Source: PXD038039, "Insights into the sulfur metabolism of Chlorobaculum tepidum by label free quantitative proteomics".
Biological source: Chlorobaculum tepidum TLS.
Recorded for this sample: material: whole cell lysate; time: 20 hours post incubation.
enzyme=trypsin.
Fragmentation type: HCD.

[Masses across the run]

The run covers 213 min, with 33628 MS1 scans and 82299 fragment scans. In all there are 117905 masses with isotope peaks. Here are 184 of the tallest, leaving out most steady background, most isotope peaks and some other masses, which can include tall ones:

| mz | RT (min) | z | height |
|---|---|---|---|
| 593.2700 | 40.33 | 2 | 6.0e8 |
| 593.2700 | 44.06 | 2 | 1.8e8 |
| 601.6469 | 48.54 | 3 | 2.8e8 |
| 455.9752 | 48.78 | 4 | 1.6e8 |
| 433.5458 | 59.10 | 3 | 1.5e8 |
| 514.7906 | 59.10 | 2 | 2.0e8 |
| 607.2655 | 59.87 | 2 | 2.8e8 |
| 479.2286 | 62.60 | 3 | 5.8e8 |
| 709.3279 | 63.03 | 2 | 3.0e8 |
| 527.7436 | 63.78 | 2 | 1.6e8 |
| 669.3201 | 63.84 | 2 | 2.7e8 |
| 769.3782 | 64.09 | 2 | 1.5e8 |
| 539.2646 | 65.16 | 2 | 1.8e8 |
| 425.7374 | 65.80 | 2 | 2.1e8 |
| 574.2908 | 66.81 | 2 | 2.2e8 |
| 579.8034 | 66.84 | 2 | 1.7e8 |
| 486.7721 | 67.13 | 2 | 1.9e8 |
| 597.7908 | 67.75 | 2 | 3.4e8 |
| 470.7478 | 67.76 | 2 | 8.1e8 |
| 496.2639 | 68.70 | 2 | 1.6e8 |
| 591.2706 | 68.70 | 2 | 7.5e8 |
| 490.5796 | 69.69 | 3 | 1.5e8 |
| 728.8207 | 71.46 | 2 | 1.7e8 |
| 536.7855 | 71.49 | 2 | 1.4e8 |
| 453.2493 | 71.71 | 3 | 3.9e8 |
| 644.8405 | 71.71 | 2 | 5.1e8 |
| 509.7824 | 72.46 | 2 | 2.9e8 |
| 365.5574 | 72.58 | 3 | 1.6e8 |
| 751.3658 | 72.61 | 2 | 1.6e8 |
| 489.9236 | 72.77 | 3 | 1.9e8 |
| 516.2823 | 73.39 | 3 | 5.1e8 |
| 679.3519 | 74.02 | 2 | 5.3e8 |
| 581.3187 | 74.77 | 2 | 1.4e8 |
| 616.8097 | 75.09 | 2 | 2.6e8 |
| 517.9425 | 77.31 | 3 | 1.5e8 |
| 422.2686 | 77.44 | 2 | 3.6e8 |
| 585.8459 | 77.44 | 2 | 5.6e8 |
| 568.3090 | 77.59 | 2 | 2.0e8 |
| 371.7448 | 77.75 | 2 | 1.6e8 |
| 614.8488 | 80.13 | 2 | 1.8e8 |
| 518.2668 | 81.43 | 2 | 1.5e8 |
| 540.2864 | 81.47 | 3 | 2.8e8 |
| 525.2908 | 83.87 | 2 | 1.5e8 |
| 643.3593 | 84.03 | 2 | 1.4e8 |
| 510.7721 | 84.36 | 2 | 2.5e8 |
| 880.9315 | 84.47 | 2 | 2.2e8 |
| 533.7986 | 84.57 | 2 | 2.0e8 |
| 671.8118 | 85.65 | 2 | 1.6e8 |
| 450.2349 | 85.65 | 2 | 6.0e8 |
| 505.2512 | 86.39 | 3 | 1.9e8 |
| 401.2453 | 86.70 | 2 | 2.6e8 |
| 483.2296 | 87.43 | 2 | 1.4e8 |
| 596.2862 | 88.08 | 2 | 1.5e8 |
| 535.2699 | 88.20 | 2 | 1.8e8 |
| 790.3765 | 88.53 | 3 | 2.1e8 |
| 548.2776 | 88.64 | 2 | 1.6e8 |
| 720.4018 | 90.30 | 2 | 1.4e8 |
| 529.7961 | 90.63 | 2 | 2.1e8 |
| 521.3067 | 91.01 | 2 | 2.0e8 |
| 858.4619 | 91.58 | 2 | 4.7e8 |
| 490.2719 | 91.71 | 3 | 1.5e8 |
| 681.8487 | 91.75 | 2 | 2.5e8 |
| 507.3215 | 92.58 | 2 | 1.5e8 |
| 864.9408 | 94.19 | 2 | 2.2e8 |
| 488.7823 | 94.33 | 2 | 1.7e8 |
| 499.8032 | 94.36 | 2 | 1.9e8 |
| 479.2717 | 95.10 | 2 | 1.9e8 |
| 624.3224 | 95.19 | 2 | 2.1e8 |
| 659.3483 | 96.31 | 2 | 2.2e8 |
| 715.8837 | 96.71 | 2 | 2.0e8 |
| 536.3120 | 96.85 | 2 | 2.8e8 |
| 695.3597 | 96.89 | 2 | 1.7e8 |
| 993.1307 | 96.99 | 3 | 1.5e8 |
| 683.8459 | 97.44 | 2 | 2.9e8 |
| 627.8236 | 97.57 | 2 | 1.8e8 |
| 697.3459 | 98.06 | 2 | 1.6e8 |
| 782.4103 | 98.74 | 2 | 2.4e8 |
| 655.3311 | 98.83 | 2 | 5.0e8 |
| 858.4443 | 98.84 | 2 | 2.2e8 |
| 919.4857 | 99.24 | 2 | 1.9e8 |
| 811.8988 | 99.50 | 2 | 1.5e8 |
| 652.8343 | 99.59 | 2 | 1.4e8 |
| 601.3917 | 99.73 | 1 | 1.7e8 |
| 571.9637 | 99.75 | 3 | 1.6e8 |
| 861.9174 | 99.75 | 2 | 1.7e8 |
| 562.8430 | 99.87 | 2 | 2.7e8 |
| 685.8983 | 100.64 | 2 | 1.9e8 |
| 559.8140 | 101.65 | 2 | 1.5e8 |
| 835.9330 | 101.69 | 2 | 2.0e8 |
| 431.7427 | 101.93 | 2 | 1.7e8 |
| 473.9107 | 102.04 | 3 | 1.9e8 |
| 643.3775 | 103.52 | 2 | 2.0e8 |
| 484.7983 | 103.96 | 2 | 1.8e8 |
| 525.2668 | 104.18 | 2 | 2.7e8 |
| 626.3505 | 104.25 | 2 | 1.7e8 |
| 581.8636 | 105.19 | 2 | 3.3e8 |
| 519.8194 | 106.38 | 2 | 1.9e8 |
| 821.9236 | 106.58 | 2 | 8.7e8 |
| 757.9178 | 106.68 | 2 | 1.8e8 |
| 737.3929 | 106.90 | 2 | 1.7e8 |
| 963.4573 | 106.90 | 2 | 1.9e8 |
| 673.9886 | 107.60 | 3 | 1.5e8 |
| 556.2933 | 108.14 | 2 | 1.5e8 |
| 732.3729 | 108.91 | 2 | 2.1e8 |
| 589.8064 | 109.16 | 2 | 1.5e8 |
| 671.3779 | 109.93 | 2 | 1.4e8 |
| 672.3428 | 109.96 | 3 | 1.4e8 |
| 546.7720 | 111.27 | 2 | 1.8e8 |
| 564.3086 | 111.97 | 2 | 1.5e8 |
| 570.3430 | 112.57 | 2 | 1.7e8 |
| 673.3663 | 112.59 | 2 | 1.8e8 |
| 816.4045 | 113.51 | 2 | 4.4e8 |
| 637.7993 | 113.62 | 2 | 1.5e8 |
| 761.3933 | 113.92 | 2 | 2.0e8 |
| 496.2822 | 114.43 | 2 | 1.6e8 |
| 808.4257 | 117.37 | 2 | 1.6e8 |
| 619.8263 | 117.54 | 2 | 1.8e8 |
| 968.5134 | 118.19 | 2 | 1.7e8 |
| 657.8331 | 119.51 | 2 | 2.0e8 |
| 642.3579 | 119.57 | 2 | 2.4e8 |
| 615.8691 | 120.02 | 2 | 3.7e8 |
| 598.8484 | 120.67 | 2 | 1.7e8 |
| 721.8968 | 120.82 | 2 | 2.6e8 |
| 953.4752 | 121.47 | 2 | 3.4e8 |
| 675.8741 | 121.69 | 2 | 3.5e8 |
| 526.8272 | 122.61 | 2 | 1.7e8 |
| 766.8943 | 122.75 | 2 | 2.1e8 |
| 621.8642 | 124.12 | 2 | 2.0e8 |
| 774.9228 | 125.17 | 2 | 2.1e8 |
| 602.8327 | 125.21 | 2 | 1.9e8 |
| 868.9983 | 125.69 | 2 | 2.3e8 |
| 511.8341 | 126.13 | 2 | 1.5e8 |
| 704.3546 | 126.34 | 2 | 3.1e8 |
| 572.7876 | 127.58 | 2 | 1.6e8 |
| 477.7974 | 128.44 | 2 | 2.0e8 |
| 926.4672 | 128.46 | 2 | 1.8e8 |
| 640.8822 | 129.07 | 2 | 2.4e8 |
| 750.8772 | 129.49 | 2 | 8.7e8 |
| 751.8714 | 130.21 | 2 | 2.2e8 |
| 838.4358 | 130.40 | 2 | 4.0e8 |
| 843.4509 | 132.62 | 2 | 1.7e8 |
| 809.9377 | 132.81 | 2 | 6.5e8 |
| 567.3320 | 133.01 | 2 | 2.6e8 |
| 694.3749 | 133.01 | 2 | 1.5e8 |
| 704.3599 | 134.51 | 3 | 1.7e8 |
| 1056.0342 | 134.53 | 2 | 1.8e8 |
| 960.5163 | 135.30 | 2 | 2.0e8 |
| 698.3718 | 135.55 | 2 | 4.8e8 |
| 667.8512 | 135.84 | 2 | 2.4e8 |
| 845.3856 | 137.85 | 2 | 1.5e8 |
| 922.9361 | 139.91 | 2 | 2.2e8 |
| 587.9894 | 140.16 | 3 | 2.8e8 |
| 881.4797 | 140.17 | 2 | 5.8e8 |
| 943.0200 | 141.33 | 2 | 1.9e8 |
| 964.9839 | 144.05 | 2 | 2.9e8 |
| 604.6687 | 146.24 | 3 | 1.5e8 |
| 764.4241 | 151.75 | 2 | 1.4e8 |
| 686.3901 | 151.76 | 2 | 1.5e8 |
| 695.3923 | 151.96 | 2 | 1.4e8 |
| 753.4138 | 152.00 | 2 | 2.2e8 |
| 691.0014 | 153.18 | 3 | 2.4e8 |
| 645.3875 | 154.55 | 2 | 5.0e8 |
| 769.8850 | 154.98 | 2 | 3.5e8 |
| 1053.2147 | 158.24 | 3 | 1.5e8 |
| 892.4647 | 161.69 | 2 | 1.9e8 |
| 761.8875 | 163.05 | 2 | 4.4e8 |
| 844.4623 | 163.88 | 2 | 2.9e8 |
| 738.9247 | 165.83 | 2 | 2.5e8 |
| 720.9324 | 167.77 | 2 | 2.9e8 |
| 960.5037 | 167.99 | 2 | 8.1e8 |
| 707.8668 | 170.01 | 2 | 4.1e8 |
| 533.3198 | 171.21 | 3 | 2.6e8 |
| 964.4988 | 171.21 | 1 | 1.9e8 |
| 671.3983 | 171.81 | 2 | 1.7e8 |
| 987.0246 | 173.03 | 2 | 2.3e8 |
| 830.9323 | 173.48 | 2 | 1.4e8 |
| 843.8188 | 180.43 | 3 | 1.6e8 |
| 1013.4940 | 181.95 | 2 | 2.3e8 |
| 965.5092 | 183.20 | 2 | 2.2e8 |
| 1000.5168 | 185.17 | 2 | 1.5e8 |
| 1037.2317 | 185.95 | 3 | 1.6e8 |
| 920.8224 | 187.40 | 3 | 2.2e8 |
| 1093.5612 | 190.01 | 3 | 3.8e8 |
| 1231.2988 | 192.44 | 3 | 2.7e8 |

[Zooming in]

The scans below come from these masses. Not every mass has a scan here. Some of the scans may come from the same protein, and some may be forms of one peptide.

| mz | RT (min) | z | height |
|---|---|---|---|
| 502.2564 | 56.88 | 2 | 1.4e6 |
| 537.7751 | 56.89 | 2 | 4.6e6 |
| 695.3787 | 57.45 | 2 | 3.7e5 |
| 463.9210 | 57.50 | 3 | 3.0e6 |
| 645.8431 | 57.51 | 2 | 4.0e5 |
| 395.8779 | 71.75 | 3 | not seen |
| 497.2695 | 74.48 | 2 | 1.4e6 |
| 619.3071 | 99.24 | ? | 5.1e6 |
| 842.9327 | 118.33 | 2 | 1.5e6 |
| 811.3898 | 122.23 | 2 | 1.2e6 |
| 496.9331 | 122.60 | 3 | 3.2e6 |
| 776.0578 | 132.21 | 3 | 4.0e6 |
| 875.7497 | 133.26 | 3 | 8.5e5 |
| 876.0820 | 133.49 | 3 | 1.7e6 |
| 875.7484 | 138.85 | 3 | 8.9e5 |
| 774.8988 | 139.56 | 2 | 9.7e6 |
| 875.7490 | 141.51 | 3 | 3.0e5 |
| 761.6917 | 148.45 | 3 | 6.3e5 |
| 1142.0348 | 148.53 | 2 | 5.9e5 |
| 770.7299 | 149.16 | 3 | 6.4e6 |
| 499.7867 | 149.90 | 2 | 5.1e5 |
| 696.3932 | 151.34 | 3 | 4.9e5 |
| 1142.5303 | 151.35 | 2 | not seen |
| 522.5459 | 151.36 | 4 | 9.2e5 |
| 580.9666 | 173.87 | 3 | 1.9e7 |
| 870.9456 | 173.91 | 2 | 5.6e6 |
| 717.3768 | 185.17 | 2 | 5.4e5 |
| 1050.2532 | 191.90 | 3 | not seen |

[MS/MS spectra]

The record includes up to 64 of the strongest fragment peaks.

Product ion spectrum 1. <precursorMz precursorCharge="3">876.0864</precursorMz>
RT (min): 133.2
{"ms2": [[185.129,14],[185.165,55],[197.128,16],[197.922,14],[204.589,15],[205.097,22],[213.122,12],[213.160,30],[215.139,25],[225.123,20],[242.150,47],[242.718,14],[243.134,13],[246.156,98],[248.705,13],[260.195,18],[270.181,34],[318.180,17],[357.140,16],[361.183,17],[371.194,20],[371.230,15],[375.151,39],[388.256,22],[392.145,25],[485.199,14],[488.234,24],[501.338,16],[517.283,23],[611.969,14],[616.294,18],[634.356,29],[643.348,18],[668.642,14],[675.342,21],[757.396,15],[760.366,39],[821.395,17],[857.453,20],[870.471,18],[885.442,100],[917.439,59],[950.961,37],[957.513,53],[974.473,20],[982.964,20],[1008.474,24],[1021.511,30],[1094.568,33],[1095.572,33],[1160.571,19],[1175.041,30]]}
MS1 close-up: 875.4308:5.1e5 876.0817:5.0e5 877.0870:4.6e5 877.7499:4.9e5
Interpreted peaks: 246.156 -> y2 +AR; 361.183 -> y3 +D; 517.283 -> y4 +R; 675.342 -> y12^2; 917.439 -> y17^2; 982.964 -> y18^2 +M; 213.160 -> b2 +VL; 270.181 -> b3 +G; 643.348 -> y12-64^2; 885.442 -> y17-64^2; 950.961 -> y18-64^2; 185.165 -> a2; 318.180 -> int LGF; 392.145 -> int FED; 485.199 -> int PQSGD
Top hit: VLGFEDMPQSGDVLTVM[Oxidation]ASDRDAR as its M+1 isotope
Match probability: 90%
Close rivals: n/a
Protein: Translation initiation factor IF-2 (infB, Q8KFT1)

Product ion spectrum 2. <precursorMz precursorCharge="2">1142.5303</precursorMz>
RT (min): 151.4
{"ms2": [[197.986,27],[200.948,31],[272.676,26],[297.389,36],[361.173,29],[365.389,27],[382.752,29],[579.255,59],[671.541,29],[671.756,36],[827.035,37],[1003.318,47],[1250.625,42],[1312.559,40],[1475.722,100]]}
Interpreted peaks: 579.255 -> y5; 1250.625 -> y12; 1475.722 -> y14 +PQ
Top hit: VLGFEDM[Oxidation]PQSGDVLTVMASDR as its M+1 isotope
Match probability: 60%
Close rivals: other [40%]
Protein: Translation initiation factor IF-2 (infB, Q8KFT1), if the peptide is right

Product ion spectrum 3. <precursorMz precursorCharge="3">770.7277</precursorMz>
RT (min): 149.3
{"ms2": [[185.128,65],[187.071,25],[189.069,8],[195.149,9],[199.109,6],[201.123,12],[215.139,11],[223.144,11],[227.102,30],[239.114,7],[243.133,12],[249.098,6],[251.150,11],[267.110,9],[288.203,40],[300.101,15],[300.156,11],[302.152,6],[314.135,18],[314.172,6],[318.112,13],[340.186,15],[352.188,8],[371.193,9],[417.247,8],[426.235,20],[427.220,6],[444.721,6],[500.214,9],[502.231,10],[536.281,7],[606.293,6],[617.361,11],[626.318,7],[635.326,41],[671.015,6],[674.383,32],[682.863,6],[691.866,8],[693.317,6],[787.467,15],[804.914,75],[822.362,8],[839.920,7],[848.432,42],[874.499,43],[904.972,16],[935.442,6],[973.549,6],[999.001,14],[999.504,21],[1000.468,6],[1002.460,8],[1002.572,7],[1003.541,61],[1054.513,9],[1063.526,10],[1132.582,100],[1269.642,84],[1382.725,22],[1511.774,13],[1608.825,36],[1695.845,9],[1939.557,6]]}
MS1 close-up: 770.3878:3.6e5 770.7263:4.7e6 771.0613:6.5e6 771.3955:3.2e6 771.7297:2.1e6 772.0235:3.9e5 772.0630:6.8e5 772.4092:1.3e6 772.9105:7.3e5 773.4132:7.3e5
Interpreted peaks: 288.203 -> y2 +IR; 417.247 -> y3 +E; 617.361 -> y5 +SL; 674.383 -> y6 +G; 787.467 -> y7 +L; 874.499 -> y8 +S; 1003.541 -> y9 +E; 1132.582 -> y10 +E; 1269.642 -> y11 +H; 635.326 -> y11^2; 1382.725 -> y12 +L; 691.866 -> y12^2; 1511.774 -> y13 +E; 1608.825 -> y14 +P; 804.914 -> y14^2; 1695.845 -> y15 +S; 848.432 -> y15^2; 904.972 -> y16^2 +L; 999.001 -> y18^2 +GM; 1063.526 -> y19^2 +E; 185.128 -> b2 +AL; 314.172 -> b3 +E; 371.193 -> b4 +G; 502.231 -> b5 +M; 626.318 -> y11-18^2; 682.863 -> y12-18^2; 839.920 -> y15-17^2; 1054.513 -> y19-18^2; 187.071 -> int EG; 189.069 -> int GM; 199.109 -> int PE-28; 201.123 -> int LS; 215.139 -> int LE-28; 227.102 -> int PE; 239.114 -> int HE-28; 243.133 -> int LE; 249.098 -> int HE-18; 251.150 -> int LH; 267.110 -> int HE; 300.101 -> int EGM-18; 300.156 -> int LEG; 302.152 -> int GML; 314.135 -> int SPE; 318.112 -> int EGM; 340.186 -> int PEL; 427.220 -> int LSPE; 999.504 -> y18^2 iso1
Top hit: ALEGMLSPELHEESLGSLEIR
Match probability: 99%
Close rivals: n/a
Protein: Translation initiation factor IF-2 (infB, Q8KFT1)

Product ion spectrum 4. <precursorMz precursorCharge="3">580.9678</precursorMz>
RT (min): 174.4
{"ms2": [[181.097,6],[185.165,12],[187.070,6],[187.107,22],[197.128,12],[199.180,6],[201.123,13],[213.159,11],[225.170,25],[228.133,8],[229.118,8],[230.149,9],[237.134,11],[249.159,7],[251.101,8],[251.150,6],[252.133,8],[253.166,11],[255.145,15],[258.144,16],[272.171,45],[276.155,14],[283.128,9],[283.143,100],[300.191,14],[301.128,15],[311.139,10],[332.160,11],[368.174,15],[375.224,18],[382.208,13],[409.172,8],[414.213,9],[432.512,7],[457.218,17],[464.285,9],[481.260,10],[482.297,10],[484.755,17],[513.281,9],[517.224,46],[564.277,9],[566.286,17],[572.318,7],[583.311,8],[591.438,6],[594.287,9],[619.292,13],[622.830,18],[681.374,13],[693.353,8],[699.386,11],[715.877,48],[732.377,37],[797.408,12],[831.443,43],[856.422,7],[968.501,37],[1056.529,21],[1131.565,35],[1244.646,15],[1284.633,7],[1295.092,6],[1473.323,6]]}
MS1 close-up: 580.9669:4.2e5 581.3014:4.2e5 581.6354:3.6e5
Interpreted peaks: 276.155 -> y2 +EK; 375.224 -> y3 +V; 619.292 -> y5 +ED; 732.377 -> y6 +L; 831.443 -> y7 +V; 968.501 -> y8 +H; 484.755 -> y8^2; 1131.565 -> y9 +Y; 566.286 -> y9^2; 1244.646 -> y10 +I; 622.830 -> y10^2; 715.877 -> y12^2 +SV; 797.408 -> y13^2 +Y; 311.139 -> b2 +FY; 258.144 -> y2-18; 283.143 -> a2; 185.165 -> int VI-28; 187.107 -> int SV; 201.123 -> int VE-28; 213.159 -> int VI; 229.118 -> int VE; 237.134 -> int HV; 251.101 -> int YS; 300.191 -> int SVI; 301.128 -> int YH; 414.213 -> int IYH; 513.281 -> int VIYH
Top hit: FYSVIYHVLEDVEK
Match probability: 99%
Close rivals: n/a
Protein: Translation initiation factor IF-2 (infB, Q8KFT1)

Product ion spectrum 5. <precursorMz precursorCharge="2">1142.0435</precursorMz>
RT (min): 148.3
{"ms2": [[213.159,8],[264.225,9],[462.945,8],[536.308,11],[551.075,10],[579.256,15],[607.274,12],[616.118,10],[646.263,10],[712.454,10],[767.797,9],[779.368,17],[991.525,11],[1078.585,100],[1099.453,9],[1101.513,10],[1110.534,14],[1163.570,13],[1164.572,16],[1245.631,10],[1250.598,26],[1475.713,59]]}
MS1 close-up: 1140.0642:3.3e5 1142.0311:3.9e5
Interpreted peaks: 579.256 -> y5; 779.368 -> y7 +TV; 991.525 -> y9 +VL; 1163.570 -> y11 +GD; 1250.598 -> y12 +S; 1475.713 -> y14 +PQ; 213.159 -> b2 +VL; 1164.572 -> y11 iso1
Top hit: VLGFEDM[Oxidation]PQSGDVLTVMASDR
Match probability: 90%
Close rivals: n/a
Protein: Translation initiation factor IF-2 (infB, Q8KFT1)

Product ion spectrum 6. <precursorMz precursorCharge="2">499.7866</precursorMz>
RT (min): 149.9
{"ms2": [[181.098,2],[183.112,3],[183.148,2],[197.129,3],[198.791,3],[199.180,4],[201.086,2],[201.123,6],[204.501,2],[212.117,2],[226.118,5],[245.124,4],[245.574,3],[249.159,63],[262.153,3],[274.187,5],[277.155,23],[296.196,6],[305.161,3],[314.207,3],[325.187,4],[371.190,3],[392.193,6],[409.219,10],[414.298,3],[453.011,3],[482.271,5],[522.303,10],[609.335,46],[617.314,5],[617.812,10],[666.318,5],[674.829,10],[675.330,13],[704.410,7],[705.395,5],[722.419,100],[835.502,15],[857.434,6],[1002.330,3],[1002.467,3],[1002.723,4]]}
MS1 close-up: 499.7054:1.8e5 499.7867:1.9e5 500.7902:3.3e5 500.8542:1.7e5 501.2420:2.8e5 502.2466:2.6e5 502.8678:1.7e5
Interpreted peaks: 262.153 -> y2 +SR; 409.219 -> y3 +F; 522.303 -> y4 +L; 609.335 -> y5 +S; 722.419 -> y6 +L; 835.502 -> y7 +L; 277.155 -> b2 +YL; 245.124 -> y2-17; 392.193 -> y3-17; 704.410 -> y6-18; 705.395 -> y6-17; 249.159 -> a2; 183.112 -> int LS-18; 201.123 -> int LS; 296.196 -> int LLS-18; 314.207 -> int LLS
Top hit: YLLSLFSR
Match probability: 99%
Close rivals: n/a
Protein: Glycosyl transferase (CT0216, Q8KFV4)

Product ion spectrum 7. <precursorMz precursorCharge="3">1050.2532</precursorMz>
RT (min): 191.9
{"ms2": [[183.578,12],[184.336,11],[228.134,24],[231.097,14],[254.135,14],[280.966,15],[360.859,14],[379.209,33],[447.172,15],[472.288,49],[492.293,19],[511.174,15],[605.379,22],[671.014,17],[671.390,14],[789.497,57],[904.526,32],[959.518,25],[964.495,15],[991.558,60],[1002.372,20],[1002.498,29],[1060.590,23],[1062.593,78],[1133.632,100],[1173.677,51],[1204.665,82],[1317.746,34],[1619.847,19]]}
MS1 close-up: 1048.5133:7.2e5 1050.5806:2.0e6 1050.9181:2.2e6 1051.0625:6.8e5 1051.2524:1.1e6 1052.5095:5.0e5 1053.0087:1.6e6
Interpreted peaks: 379.209 -> y3 +GFR; 492.293 -> y4 +I; 605.379 -> y5 +I; 789.497 -> y7 +AI; 904.526 -> y8 +D; 991.558 -> y9 +S; 1062.593 -> y10 +A; 1133.632 -> y11 +A; 1204.665 -> y12 +A; 1317.746 -> y13 +L; 228.134 -> b2 +VQ; 1060.590 -> b10; 1173.677 -> b11 +I; 1619.847 -> b15; 231.097 -> int TE; 447.172 -> int TETD
Top hit: VQIIHQGVGQITETDVLLAAASDAIIIGFR
Match probability: 90%
Close rivals: n/a
Protein: Translation initiation factor IF-2 (infB, Q8KFT1)

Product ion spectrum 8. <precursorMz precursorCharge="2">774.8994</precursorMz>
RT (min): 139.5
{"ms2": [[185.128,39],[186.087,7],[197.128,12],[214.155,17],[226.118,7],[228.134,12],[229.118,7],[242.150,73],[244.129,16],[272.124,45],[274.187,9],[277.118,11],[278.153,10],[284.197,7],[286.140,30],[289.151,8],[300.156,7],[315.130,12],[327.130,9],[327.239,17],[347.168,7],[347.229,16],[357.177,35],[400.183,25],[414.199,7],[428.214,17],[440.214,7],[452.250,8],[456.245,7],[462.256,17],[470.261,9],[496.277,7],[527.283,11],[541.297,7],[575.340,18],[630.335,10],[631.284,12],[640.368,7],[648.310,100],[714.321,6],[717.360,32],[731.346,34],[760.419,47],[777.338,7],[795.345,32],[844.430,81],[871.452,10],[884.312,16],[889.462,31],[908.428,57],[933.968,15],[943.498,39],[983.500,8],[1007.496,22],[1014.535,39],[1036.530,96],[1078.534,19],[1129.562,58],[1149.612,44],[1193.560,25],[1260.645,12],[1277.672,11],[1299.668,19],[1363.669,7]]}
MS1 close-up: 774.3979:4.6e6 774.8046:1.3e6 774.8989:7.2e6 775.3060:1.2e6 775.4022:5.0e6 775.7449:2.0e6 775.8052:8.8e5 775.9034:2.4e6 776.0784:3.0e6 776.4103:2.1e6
Interpreted peaks: 347.229 -> y3 +SLK; 462.256 -> y4 +D; 575.340 -> y5 +L; 760.419 -> y7 +GQ; 889.462 -> y8 +E; 1036.530 -> y9 +F; 1149.612 -> y10 +I; 1277.672 -> y11 +Q; 272.124 -> b3 +DGV; 400.183 -> b4 +Q; 871.452 -> y8-18; 1260.645 -> y11-17; 630.335 -> y11-18^2; 244.129 -> a3; 315.130 -> int EGQ; 357.177 -> int QLD; 414.199 -> int GQLD; 428.214 -> int EGQL
Top hit: DGVQIFEGQLDSLK
Match probability: 99%
Close rivals: n/a
Protein: Translation initiation factor IF-2 (infB, Q8KFT1)
Probably co-isolated: LAGLDAVIM[Oxidation]PGFGDR (2+), giving 185.128 -> b2; 242.150 -> b3; 347.168 -> y3; 470.261 -> b5; 541.297 -> b6; 640.368 -> b7; 648.310 -> y6; 795.345 -> y7; 908.428 -> y8; 1007.496 -> y9; 1078.534 -> y10; 1193.560 -> y11; 1363.669 -> y13

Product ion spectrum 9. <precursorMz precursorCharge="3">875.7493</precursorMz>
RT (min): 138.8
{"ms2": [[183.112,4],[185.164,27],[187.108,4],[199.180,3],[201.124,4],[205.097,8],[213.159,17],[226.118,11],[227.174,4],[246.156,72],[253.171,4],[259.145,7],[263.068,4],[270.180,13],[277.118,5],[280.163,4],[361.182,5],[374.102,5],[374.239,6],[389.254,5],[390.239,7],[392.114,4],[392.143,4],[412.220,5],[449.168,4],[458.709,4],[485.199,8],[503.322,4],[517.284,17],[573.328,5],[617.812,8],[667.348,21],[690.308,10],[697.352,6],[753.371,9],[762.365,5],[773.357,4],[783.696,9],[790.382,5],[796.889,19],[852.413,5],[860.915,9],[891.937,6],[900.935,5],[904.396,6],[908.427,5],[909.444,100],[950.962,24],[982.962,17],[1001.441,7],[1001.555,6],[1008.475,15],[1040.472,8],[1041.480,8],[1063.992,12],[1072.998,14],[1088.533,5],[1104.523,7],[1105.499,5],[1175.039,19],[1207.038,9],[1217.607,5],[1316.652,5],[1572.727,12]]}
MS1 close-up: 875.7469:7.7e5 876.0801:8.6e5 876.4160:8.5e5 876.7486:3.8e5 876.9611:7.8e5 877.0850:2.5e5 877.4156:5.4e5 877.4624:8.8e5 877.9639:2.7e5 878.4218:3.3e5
Interpreted peaks: 246.156 -> y2 +AR; 361.182 -> y3 +D; 517.284 -> y4 +R; 259.145 -> y4^2; 790.382 -> y7 +ASD; 617.812 -> y11^2; 667.348 -> y12^2 +V; 753.371 -> y14^2 +GD; 796.889 -> y15^2 +S; 860.915 -> y16^2 +Q; 909.444 -> y17^2 +P; 982.962 -> y18^2 +M[Oxidation]; 1040.472 -> y19^2 +D; 1207.038 -> y22^2 +GFE; 213.159 -> b2 +VL; 270.180 -> b3 +G; 773.357 -> y7-17; 904.396 -> y8-17; 1316.652 -> y12-17; 900.935 -> y17-17^2; 950.962 -> y18-64^2; 1008.475 -> y19-64^2; 1175.039 -> y22-64^2; 185.164 -> a2; 183.112 -> int TV-18; 201.124 -> int TV; 205.097 -> int GF; 226.118 -> int PQ; 263.068 -> int DM[Oxidation]; 277.118 -> int FE; 374.102 -> int EDM[Oxidation]-18; 392.114 -> int EDM[Oxidation]; 392.143 -> int FED; 449.168 -> int GFED; 485.199 -> int PQSGD
Top hit: VLGFEDM[Oxidation]PQSGDVLTVMASDRDAR
Match probability: 99%
Close rivals: n/a
Protein: Translation initiation factor IF-2 (infB, Q8KFT1)

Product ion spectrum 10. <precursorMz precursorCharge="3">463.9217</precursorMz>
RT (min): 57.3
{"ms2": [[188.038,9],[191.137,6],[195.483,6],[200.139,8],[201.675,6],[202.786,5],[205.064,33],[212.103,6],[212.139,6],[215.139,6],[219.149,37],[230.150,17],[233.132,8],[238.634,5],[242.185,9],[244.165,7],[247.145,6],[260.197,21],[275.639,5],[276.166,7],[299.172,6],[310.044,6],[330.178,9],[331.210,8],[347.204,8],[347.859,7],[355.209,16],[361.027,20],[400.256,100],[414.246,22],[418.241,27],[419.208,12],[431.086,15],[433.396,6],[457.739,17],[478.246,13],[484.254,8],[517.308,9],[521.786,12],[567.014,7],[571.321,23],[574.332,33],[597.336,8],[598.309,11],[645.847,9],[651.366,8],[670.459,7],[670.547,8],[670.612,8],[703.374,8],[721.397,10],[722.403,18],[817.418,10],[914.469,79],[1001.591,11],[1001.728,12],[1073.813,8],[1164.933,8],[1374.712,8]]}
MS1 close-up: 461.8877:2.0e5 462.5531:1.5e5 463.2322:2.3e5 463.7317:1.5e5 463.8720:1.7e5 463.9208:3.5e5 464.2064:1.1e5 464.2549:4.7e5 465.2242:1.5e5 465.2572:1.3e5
Interpreted peaks: 276.166 -> y2 +TR; 347.204 -> y3 +A; 418.241 -> y4 +A; 517.308 -> y5 +V; 574.332 -> y6 +G; 703.374 -> y7 +E; 817.418 -> y8 +N; 914.469 -> y9 +P; 457.739 -> y9^2; 521.786 -> y10^2 +K; 645.847 -> y12^2 +FT; 247.145 -> b2 +VF; 330.178 -> b3-18; 478.246 -> b9-17^2; 219.149 -> a2; 299.172 -> int GVAA
Top hit: VFTKPNEGVAATR
Match probability: 99%
Close rivals: n/a
Protein: Glycosyl transferase (CT0216, Q8KFV4)

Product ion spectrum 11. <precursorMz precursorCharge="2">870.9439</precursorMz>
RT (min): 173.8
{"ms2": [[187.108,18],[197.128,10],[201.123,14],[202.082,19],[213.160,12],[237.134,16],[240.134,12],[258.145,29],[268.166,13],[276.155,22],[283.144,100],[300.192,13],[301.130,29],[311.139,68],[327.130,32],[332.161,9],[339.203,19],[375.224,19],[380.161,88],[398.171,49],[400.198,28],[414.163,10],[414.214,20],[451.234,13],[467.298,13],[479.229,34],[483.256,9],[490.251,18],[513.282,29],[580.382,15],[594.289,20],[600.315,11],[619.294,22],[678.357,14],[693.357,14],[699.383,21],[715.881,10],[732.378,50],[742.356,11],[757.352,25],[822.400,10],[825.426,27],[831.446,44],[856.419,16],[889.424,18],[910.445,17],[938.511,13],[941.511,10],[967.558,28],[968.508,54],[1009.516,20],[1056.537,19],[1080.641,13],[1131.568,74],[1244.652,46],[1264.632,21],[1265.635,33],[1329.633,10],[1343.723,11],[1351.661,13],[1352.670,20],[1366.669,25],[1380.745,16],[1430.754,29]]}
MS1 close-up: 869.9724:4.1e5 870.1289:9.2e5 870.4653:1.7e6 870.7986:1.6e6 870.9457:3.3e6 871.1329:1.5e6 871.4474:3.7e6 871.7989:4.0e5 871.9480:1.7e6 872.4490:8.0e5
Same neutral mass as scan 4, at another charge. Shared peaks include scan 4's y3, y5, y6, y7, y8, y9, y10 and y12^2.
Interpreted peaks: 276.155 -> y2 +EK; 375.224 -> y3 +V; 490.251 -> y4 +D; 619.294 -> y5 +E; 732.378 -> y6 +L; 831.446 -> y7 +V; 968.508 -> y8 +H; 1131.568 -> y9 +Y; 1244.652 -> y10 +I; 1343.723 -> y11 +V; 1430.754 -> y12 +S; 715.881 -> y12^2; 311.139 -> b2 +FY; 398.171 -> b3 +S; 910.445 -> b7; 1009.516 -> b8 +V; 1366.669 -> b11 +LED; 258.145 -> y2-18; 380.161 -> b3-18; 479.229 -> b4-18; 283.144 -> a2; 187.108 -> int SV; 213.160 -> int VI; 237.134 -> int HV; 300.192 -> int SVI; 301.130 -> int YH; 400.198 -> int YHV; 414.214 -> int IYH; 513.282 -> int VIYH
Top hit: FYSVIYHVLEDVEK
Match probability: 99%
Close rivals: n/a
Protein: Translation initiation factor IF-2 (infB, Q8KFT1)
Probably co-isolated: SNVSLKPVAAIISPNDIFFSM[Oxidation]VSR (3+), giving 202.082 -> b2; 742.356 -> y6; 889.424 -> y7; 967.558 -> b10; 1080.641 -> b11

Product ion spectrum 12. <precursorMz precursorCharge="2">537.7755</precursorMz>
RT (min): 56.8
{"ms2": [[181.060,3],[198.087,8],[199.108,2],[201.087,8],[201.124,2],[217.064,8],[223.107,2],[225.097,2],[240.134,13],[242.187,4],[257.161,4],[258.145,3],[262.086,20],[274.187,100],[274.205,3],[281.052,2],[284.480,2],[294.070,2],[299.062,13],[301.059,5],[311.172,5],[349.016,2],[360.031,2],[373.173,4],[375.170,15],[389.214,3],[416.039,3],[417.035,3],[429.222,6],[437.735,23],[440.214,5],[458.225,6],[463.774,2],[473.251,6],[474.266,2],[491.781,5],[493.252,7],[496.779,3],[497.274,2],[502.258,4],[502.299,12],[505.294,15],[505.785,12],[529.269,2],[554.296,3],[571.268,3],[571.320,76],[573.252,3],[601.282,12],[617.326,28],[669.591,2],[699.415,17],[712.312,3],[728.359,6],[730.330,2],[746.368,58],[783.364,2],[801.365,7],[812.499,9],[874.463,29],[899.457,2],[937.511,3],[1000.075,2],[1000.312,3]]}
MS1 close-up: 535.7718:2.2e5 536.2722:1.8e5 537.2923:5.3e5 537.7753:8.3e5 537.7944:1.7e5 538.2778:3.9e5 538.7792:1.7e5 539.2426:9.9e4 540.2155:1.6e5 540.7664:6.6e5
Interpreted peaks: 274.187 -> y2 +VR; 389.214 -> y3 +D; 502.299 -> y4 +L; 617.326 -> y5 +D; 746.368 -> y6 +E; 874.463 -> y7 +K; 437.735 -> y7^2; 502.258 -> y8^2 +E; 201.087 -> b2 +AE; 458.225 -> b4 +KE; 573.252 -> b5 +D; 801.365 -> b7 +LD; 257.161 -> y2-17; 728.359 -> y6-18; 429.222 -> y7-17^2; 493.252 -> y8-18^2; 311.172 -> b3-18; 440.214 -> b4-18; 240.134 -> int EK-18; 258.145 -> int EK; 373.173 -> int KED
Top hit: AEKEDLDVR
Match probability: 99%
Close rivals: n/a
Protein: Translation initiation factor IF-2 (infB, Q8KFT1)

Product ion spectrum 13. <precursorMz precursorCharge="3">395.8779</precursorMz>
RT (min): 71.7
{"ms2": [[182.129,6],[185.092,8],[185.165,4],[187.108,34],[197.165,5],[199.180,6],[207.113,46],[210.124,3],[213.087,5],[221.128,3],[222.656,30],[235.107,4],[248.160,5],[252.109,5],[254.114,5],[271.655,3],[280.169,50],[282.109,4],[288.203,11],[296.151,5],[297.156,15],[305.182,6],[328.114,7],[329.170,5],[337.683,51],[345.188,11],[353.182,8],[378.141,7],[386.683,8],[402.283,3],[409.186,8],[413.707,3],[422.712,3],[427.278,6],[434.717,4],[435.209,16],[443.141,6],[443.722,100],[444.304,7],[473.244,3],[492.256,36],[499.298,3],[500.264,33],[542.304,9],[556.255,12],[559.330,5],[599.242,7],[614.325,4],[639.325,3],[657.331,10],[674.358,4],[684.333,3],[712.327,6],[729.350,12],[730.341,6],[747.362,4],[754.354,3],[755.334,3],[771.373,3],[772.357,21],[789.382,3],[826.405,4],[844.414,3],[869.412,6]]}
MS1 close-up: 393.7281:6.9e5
Interpreted peaks: 288.203 -> y2 +IR; 444.304 -> y3 +R; 222.656 -> y3^2; 559.330 -> y4 +D; 280.169 -> y4^2; 674.358 -> y5 +D; 337.683 -> y5^2; 789.382 -> y6 +D; 443.722 -> y7^2 +P; 296.151 -> y7^3; 500.264 -> y8^2 +L; 187.108 -> b2 +SV; 427.278 -> y3-17; 542.304 -> y4-17; 271.655 -> y4-17^2; 657.331 -> y5-17; 329.170 -> y5-17^2; 771.373 -> y6-18; 772.357 -> y6-17; 386.683 -> y6-17^2; 869.412 -> y7-17; 434.717 -> y7-18^2; 435.209 -> y7-17^2; 185.092 -> int PD-28; 213.087 -> int PD; 328.114 -> int PDD; 443.141 -> int PDDD; 599.242 -> int PDDDR; 712.327 -> int PDDDRI
Top hit: SVLPDDDRIR
Match probability: 99%
Close rivals: n/a
Protein: Glycosyl transferase (CT0216, Q8KFV4)

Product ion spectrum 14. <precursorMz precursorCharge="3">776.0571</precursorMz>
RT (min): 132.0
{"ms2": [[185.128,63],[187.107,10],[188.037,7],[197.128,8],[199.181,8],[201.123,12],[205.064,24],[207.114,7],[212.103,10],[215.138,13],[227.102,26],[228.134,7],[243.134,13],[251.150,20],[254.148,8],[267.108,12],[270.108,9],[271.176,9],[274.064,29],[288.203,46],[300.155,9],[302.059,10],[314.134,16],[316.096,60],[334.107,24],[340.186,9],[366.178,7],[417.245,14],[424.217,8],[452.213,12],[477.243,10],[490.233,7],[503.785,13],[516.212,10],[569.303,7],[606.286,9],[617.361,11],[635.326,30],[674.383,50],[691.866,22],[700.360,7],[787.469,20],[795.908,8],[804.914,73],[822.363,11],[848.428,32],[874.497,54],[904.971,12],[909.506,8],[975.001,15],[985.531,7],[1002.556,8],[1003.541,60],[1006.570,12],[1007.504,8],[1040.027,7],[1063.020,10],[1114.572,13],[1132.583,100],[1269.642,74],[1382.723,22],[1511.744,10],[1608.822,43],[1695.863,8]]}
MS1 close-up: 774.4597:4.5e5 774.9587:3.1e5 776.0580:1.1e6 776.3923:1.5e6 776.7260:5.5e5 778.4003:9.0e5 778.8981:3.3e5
Against scan 3, this peptide measures about 15.99 Da heavier. Recurring here: that scan's y11^2, y12, y12^2, y14, y14^2, y15, y15^2 and y16^2.
Interpreted peaks: 288.203 -> y2 +IR; 417.245 -> y3 +E; 617.361 -> y5 +SL; 674.383 -> y6 +G; 787.469 -> y7 +L; 874.497 -> y8 +S; 1003.541 -> y9 +E; 1132.583 -> y10 +E; 1269.642 -> y11 +H; 635.326 -> y11^2; 1382.723 -> y12 +L; 691.866 -> y12^2; 1608.822 -> y14 +PE; 804.914 -> y14^2; 1695.863 -> y15 +S; 848.428 -> y15^2; 904.971 -> y16^2 +L; 185.128 -> b2 +AL; 271.176 -> y2-17; 985.531 -> y9-18; 1114.572 -> y10-18; 795.908 -> y14-18^2; 201.123 -> int LS; 205.064 -> int GM[Oxidation]; 215.138 -> int LE-28; 227.102 -> int PE; 243.134 -> int LE; 251.150 -> int LH; 267.108 -> int HE; 300.155 -> int LEG; 314.134 -> int SPE; 316.096 -> int EGM[Oxidation]-18; 334.107 -> int EGM[Oxidation]; 340.186 -> int PEL; 477.243 -> int PELH; 606.286 -> int PELHE
Top hit: ALEGM[Oxidation]LSPELHEESLGSLEIR
Match probability: 99%
Close rivals: n/a
Protein: Translation initiation factor IF-2 (infB, Q8KFT1)

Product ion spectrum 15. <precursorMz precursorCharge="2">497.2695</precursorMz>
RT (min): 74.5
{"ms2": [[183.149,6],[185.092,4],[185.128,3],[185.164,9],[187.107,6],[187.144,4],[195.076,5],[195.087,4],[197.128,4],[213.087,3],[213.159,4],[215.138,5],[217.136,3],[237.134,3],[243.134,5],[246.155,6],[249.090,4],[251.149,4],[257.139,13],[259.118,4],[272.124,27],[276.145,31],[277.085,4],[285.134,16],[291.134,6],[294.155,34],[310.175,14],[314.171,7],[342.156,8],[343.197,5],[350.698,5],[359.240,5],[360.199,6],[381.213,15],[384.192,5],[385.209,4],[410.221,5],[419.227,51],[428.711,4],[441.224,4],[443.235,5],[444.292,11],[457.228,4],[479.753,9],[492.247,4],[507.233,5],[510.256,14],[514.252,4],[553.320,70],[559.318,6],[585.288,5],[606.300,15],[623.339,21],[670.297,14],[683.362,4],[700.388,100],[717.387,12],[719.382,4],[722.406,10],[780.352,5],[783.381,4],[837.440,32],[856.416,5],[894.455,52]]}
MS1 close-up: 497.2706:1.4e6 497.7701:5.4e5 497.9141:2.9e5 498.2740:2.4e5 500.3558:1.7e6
Interpreted peaks: 310.175 -> y2 +YK; 381.213 -> y3 +A; 510.256 -> y4 +E; 623.339 -> y5 +I; 722.406 -> y6 +V; 837.440 -> y7 +D; 894.455 -> y8 +G; 272.124 -> b3 +VGD; 492.247 -> y4-18; 314.171 -> int IEA; 385.209 -> int GDVI; 457.228 -> int DVIE
Top hit: VGDVIEAYK
Match probability: 90%
Close rivals: n/a
Protein: Translation initiation factor IF-2 (infB, Q8KFT1)

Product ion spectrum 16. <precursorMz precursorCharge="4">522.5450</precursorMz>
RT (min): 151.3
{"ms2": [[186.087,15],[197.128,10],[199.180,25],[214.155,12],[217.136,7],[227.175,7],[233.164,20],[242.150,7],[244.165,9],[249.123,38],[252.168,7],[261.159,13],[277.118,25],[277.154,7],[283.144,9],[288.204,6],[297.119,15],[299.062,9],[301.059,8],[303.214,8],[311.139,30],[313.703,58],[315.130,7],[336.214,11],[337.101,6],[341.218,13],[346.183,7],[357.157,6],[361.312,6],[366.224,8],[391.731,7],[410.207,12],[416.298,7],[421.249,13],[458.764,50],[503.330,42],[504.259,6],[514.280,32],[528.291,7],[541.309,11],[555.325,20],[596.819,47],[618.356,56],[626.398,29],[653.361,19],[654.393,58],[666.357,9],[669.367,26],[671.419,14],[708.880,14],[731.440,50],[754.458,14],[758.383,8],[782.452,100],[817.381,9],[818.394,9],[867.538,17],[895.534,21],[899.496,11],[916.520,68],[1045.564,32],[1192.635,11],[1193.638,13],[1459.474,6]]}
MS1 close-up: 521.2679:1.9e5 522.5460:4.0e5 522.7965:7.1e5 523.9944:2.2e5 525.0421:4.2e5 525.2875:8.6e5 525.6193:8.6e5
Interpreted peaks: 303.214 -> y2 +KR; 416.298 -> y3 +L; 503.330 -> y4 +S; 252.168 -> y4^2; 618.356 -> y5 +D; 731.440 -> y6 +L; 366.224 -> y6^2; 916.520 -> y8 +GQ; 458.764 -> y8^2; 1045.564 -> y9 +E; 1192.635 -> y10 +F; 596.819 -> y10^2; 653.361 -> y11^2 +I; 227.175 -> b2 +LL; 555.325 -> b5 +RDG; 654.393 -> b6 +V; 782.452 -> b7 +Q; 391.731 -> b7^2; 895.534 -> b8 +I; 421.249 -> y7-18^2; 899.496 -> y8-17; 514.280 -> y9-18^2; 708.880 -> y12-17^2; 199.180 -> a2; 626.398 -> a6; 754.458 -> a7; 867.538 -> a8; 186.087 -> int GQ; 214.155 -> int QI-28; 233.164 -> int IF-28; 242.150 -> int QI; 249.123 -> int FE-28; 261.159 -> int IF; 277.118 -> int FE; 297.119 -> int EGQ-18; 315.130 -> int EGQ; 341.218 -> int VQI; 1193.638 -> y10 iso1
Top hit: LLRDGVQIFEGQLDSLKR
Match probability: 99%
Close rivals: n/a
Protein: Translation initiation factor IF-2 (infB, Q8KFT1)

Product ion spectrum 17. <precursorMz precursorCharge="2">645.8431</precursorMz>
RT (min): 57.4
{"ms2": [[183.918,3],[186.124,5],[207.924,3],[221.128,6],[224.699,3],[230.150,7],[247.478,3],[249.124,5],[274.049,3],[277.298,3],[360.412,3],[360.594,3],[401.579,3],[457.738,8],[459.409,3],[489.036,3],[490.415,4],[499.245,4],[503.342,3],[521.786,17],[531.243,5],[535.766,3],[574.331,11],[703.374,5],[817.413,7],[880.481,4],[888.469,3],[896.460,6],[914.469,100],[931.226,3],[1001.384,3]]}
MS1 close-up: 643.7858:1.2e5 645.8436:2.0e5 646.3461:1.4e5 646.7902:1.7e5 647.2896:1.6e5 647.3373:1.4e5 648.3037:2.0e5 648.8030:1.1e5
Against scan 10, the neutral mass is about 99.07 Da lighter. The two peak together, so the shorter may have broken off the longer in the ion source. The peaks in common include that scan's y6, y7, y8, y9, y9^2 and y10^2.
Interpreted peaks: 574.331 -> y6; 703.374 -> y7 +E; 817.413 -> y8 +N; 914.469 -> y9 +P; 457.738 -> y9^2; 521.786 -> y10^2 +K; 249.124 -> b2 +FT; 896.460 -> y9-18; 221.128 -> a2; 230.150 -> int TK
Top hit: FTKPNEGVAATR
Match probability: 90%
Close rivals: n/a
Protein: Glycosyl transferase (CT0216, Q8KFV4)

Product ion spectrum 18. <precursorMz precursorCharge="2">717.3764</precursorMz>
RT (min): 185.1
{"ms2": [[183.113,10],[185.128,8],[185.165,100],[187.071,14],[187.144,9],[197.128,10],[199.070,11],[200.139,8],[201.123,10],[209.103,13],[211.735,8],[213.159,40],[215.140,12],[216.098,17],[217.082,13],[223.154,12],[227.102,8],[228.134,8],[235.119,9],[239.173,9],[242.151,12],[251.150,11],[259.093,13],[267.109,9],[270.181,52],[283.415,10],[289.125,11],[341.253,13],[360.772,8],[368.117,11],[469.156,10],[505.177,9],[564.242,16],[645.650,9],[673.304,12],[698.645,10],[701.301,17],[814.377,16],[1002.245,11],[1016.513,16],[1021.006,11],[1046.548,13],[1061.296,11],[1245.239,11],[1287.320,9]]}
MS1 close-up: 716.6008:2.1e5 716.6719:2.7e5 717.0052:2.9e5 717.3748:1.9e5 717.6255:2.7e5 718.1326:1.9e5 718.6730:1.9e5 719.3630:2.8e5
Interpreted peaks: none
Top hit: unidentified

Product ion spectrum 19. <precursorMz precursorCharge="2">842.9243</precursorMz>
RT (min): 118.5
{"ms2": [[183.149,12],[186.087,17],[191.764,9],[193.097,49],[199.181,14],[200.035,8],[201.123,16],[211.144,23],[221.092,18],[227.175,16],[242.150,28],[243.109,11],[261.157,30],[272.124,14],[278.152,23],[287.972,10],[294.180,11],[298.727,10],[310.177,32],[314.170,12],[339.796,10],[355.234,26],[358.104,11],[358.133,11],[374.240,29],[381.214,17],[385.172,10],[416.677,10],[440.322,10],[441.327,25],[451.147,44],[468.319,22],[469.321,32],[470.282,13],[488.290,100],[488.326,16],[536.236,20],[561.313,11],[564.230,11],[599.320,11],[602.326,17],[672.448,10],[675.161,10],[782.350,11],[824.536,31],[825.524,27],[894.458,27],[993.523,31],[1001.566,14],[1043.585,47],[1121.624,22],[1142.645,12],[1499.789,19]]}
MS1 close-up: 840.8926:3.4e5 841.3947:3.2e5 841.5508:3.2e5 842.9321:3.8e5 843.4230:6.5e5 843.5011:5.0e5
Relative to scan 15, the neutral mass is about 691.31 Da heavier. The peaks in common include that scan's y2, y3 and y8.
Interpreted peaks: 310.177 -> y2 +YK; 381.214 -> y3 +A; 894.458 -> y8; 993.523 -> y9 +V; 1121.624 -> y10 +K; 561.313 -> y10^2; 221.092 -> b2 +GY; 451.147 -> b4 +DD; 564.230 -> b5 +I; 193.097 -> a2; 536.236 -> a5; 272.124 -> int VGD; 314.170 -> int IEA
Top hit: GYDDIKVGDVIEAYK
Match probability: 99%
Close rivals: n/a
Protein: Translation initiation factor IF-2 (infB, Q8KFT1)
Probably co-isolated: GQDGGGAVSQLILENAR (2+), giving 186.087 -> b2; 358.133 -> b4; 602.326 -> y5; 1043.585 -> y9; 1499.789 -> y15

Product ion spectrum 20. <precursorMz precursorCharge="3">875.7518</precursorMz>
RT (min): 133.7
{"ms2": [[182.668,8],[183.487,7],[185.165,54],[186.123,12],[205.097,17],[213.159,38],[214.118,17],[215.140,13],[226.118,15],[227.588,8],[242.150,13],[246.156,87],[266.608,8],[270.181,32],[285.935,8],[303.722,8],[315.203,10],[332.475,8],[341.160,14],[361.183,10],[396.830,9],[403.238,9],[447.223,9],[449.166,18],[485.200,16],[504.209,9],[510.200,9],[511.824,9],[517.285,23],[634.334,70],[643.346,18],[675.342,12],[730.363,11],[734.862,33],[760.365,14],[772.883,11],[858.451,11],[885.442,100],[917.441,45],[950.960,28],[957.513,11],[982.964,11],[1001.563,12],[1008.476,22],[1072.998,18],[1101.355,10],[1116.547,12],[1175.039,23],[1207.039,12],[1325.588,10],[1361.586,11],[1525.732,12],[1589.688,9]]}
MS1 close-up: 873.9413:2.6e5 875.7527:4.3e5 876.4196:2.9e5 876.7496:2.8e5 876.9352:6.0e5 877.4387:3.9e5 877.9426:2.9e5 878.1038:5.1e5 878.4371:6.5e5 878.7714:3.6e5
The same precursor as scan 9, but 5 min earlier. A modification may sit on another residue here, which would move the fragments between the two sites. Shared peaks include that scan's b2, b3, y2, y3, y4, y18^2 and y22^2.
Interpreted peaks: 246.156 -> y2 +AR; 361.183 -> y3 +D; 517.285 -> y4 +R; 675.342 -> y12^2; 917.441 -> y17^2; 982.964 -> y18^2 +M; 1207.039 -> y22^2; 213.159 -> b2 +VL; 270.181 -> b3 +G; 643.346 -> y12-64^2; 885.442 -> y17-64^2; 950.960 -> y18-64^2; 1175.039 -> y22-64^2; 185.165 -> a2; 447.223 -> int LGFE; 449.166 -> int GFED; 485.200 -> int PQSGD
Top hit: VLGFEDMPQSGDVLTVM[Oxidation]ASDRDAR
Match probability: 90%
Close rivals: n/a
Protein: Translation initiation factor IF-2 (infB, Q8KFT1)

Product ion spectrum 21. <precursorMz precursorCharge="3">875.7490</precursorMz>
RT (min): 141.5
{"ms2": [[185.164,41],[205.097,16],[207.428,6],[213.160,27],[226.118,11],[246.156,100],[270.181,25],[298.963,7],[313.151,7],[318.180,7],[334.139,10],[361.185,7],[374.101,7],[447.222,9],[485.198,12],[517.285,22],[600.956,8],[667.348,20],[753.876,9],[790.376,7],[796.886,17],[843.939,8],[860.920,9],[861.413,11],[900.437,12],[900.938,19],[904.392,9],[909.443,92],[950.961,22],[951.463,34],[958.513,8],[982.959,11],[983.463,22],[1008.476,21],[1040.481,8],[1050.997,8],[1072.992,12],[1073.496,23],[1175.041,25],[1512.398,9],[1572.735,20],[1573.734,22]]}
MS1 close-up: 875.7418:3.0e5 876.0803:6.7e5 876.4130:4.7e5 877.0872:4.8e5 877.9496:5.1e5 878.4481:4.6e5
Same precursor as scan 9, but 3 min later. Recurring here: scan 9's y4, y7, y12^2, y15^2, y16^2, y17^2, y18^2 and y19^2.
Interpreted peaks: 246.156 -> y2 +AR; 361.185 -> y3 +D; 517.285 -> y4 +R; 790.376 -> y7 +ASD; 667.348 -> y12^2; 796.886 -> y15^2 +SGD; 860.920 -> y16^2 +Q; 909.443 -> y17^2 +P; 982.959 -> y18^2 +M[Oxidation]; 1040.481 -> y19^2 +D; 213.160 -> b2 +VL; 270.181 -> b3 +G; 904.392 -> y8-17; 900.437 -> y17-18^2; 900.938 -> y17-17^2; 950.961 -> y18-64^2; 1008.476 -> y19-64^2; 185.164 -> a2; 205.097 -> int GF; 226.118 -> int PQ; 313.151 -> int PQS; 318.180 -> int LGF; 334.139 -> int GFE; 447.222 -> int LGFE; 485.198 -> int PQSGD; 951.463 -> y18-64^2 iso1; 983.463 -> y18^2 iso1
Top hit: VLGFEDM[Oxidation]PQSGDVLTVMASDRDAR
Match probability: 99%
Close rivals: n/a
Protein: Translation initiation factor IF-2 (infB, Q8KFT1)

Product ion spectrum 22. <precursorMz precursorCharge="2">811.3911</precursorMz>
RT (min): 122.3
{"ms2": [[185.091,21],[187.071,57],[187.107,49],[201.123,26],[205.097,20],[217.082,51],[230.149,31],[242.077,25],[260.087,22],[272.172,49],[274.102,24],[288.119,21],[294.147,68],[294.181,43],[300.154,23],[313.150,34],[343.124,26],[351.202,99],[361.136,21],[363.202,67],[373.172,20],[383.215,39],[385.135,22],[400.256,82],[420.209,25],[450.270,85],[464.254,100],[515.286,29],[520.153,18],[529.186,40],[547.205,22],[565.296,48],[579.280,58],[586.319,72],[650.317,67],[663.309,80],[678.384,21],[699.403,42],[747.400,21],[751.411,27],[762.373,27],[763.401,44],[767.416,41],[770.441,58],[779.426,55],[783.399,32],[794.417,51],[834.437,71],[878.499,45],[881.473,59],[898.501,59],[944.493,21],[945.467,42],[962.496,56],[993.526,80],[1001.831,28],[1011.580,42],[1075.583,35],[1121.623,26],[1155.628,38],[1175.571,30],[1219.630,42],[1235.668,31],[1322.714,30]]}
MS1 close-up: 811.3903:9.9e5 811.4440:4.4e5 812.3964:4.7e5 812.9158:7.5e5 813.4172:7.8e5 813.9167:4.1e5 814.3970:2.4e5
Interpreted peaks: 294.147 -> y2 +M[Oxidation]K; 464.254 -> y4 +GL; 579.280 -> y5 +D; 650.317 -> y6 +A; 763.401 -> y7 +L; 834.437 -> y8 +A; 962.496 -> y9 +Q; 1075.583 -> y10 +I; 1219.630 -> y12 +GS; 187.071 -> b2 +AD; 288.119 -> b3 +T; 230.149 -> y2-64; 400.256 -> y4-64; 515.286 -> y5-64; 586.319 -> y6-64; 699.403 -> y7-64; 770.441 -> y8-64; 898.501 -> y9-64; 944.493 -> y9-18; 945.467 -> y9-17; 1011.580 -> y10-64; 385.135 -> b4-18; 529.186 -> b6-18; 242.077 -> int DGS-18; 260.087 -> int DGS; 274.102 -> int TDG; 300.154 -> int LAD; 361.136 -> int TDGS; 373.172 -> int DGSI
Top hit: ADTDGSIQALADGLM[Oxidation]K
Match probability: 99%
Close rivals: n/a
Protein: Translation initiation factor IF-2 (infB, Q8KFT1)
Probably co-isolated: IWM[Oxidation]NGELVGWSDAK (2+), giving 420.209 -> y4; 663.309 -> y6; 762.373 -> y7; 1175.571 -> y11

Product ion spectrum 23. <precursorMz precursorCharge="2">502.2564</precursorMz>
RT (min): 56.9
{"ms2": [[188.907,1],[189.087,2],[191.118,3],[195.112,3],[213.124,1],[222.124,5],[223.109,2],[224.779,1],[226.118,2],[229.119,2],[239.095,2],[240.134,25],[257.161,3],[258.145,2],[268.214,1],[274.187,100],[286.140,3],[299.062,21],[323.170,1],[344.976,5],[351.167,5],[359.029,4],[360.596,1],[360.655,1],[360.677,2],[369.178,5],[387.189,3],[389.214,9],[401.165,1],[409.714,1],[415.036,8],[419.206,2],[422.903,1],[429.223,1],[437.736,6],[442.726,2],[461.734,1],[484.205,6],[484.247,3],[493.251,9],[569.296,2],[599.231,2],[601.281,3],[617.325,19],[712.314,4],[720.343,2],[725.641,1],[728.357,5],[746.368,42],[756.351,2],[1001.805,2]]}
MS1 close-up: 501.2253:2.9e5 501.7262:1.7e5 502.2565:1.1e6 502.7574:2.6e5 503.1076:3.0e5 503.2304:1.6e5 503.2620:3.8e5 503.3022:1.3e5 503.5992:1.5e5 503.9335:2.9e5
Relative to scan 12, this peptide measures about 71.04 Da lighter. The two peak together, so the shorter may have broken off the longer in the ion source. Shared peaks include scan 12's y2, y3, y5, y6 and y7^2. Moved by the same mass: scan 12's b4 to 387.189 (b3 here).
Interpreted peaks: 274.187 -> y2 +VR; 389.214 -> y3 +D; 617.325 -> y5 +DL; 746.368 -> y6 +E; 437.736 -> y7^2 +K; 258.145 -> b2 +EK; 387.189 -> b3 +E; 257.161 -> y2-17; 728.357 -> y6-18; 429.223 -> y7-17^2; 240.134 -> b2-18; 369.178 -> b3-18; 484.205 -> b4-18; 712.314 -> b6-18; 493.251 -> precursor-18^2; 229.119 -> int DL
Top hit: EKEDLDVR
Match probability: 99%
Close rivals: n/a
Protein: Translation initiation factor IF-2 (infB, Q8KFT1)

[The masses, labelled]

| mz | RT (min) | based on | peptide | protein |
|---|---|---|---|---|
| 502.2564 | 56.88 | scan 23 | EKEDLDVR | infB |
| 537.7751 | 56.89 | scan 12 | AEKEDLDVR | infB |
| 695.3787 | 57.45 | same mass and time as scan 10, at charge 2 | VFTKPNEGVAATR | Glycosyl transferase (Q8KFV4) |
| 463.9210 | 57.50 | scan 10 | VFTKPNEGVAATR | Glycosyl transferase (Q8KFV4) |
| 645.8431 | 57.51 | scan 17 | FTKPNEGVAATR | Glycosyl transferase (Q8KFV4) |
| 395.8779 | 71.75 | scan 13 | SVLPDDDRIR | Glycosyl transferase (Q8KFV4) |
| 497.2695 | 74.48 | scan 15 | VGDVIEAYK | infB |
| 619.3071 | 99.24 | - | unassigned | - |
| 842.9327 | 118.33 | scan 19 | GYDDIKVGDVIEAYK | infB |
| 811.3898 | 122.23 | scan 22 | ADTDGSIQALADGLM[Oxidation]K | infB |
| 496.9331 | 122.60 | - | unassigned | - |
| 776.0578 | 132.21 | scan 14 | ALEGM[Oxidation]LSPELHEESLGSLEIR | infB |
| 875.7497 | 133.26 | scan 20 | VLGFEDMPQSGDVLTVM[Oxidation]ASDRDAR | infB |
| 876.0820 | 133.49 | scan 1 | VLGFEDMPQSGDVLTVM[Oxidation]ASDRDAR as its M+1 isotope | infB |
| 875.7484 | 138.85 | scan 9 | VLGFEDM[Oxidation]PQSGDVLTVMASDRDAR | infB |
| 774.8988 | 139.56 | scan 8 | DGVQIFEGQLDSLK | infB |
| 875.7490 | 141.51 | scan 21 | VLGFEDM[Oxidation]PQSGDVLTVMASDRDAR | infB |
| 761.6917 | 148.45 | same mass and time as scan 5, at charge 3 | VLGFEDM[Oxidation]PQSGDVLTVMASDR | infB |
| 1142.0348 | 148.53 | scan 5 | VLGFEDM[Oxidation]PQSGDVLTVMASDR | infB |
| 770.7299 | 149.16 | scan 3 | ALEGMLSPELHEESLGSLEIR | infB |
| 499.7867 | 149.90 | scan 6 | YLLSLFSR | Glycosyl transferase (Q8KFV4) |
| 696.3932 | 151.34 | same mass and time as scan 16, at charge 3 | LLRDGVQIFEGQLDSLKR | infB |
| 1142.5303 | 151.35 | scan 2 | VLGFEDM[Oxidation]PQSGDVLTVMASDR as its M+1 isotope (uncertain) | infB, if the peptide is right |
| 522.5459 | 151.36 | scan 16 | LLRDGVQIFEGQLDSLKR | infB |
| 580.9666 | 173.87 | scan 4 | FYSVIYHVLEDVEK | infB |
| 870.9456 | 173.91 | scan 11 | FYSVIYHVLEDVEK | infB |
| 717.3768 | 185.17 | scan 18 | unassigned | - |
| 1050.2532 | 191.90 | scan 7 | VQIIHQGVGQITETDVLLAAASDAIIIGFR | infB |

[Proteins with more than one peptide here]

- Scans 1, 3, 4, 5, 7, 8, 9, 11, 12, 14, 15, 16, 19, 20, 21, 22 and 23: 12 peptides of Translation initiation factor IF-2 (infB, Q8KFT1). These scans cover residues 653-676, 720-735, 743-772, 783-826, 855-872 and 892-906 of its 914 residues. Scan 2 may belong here too.
- Scans 6, 10, 13 and 17: 4 peptides of Glycosyl transferase (CT0216, Q8KFV4). These scans cover residues 41-63 and 307-314 of its 316 residues.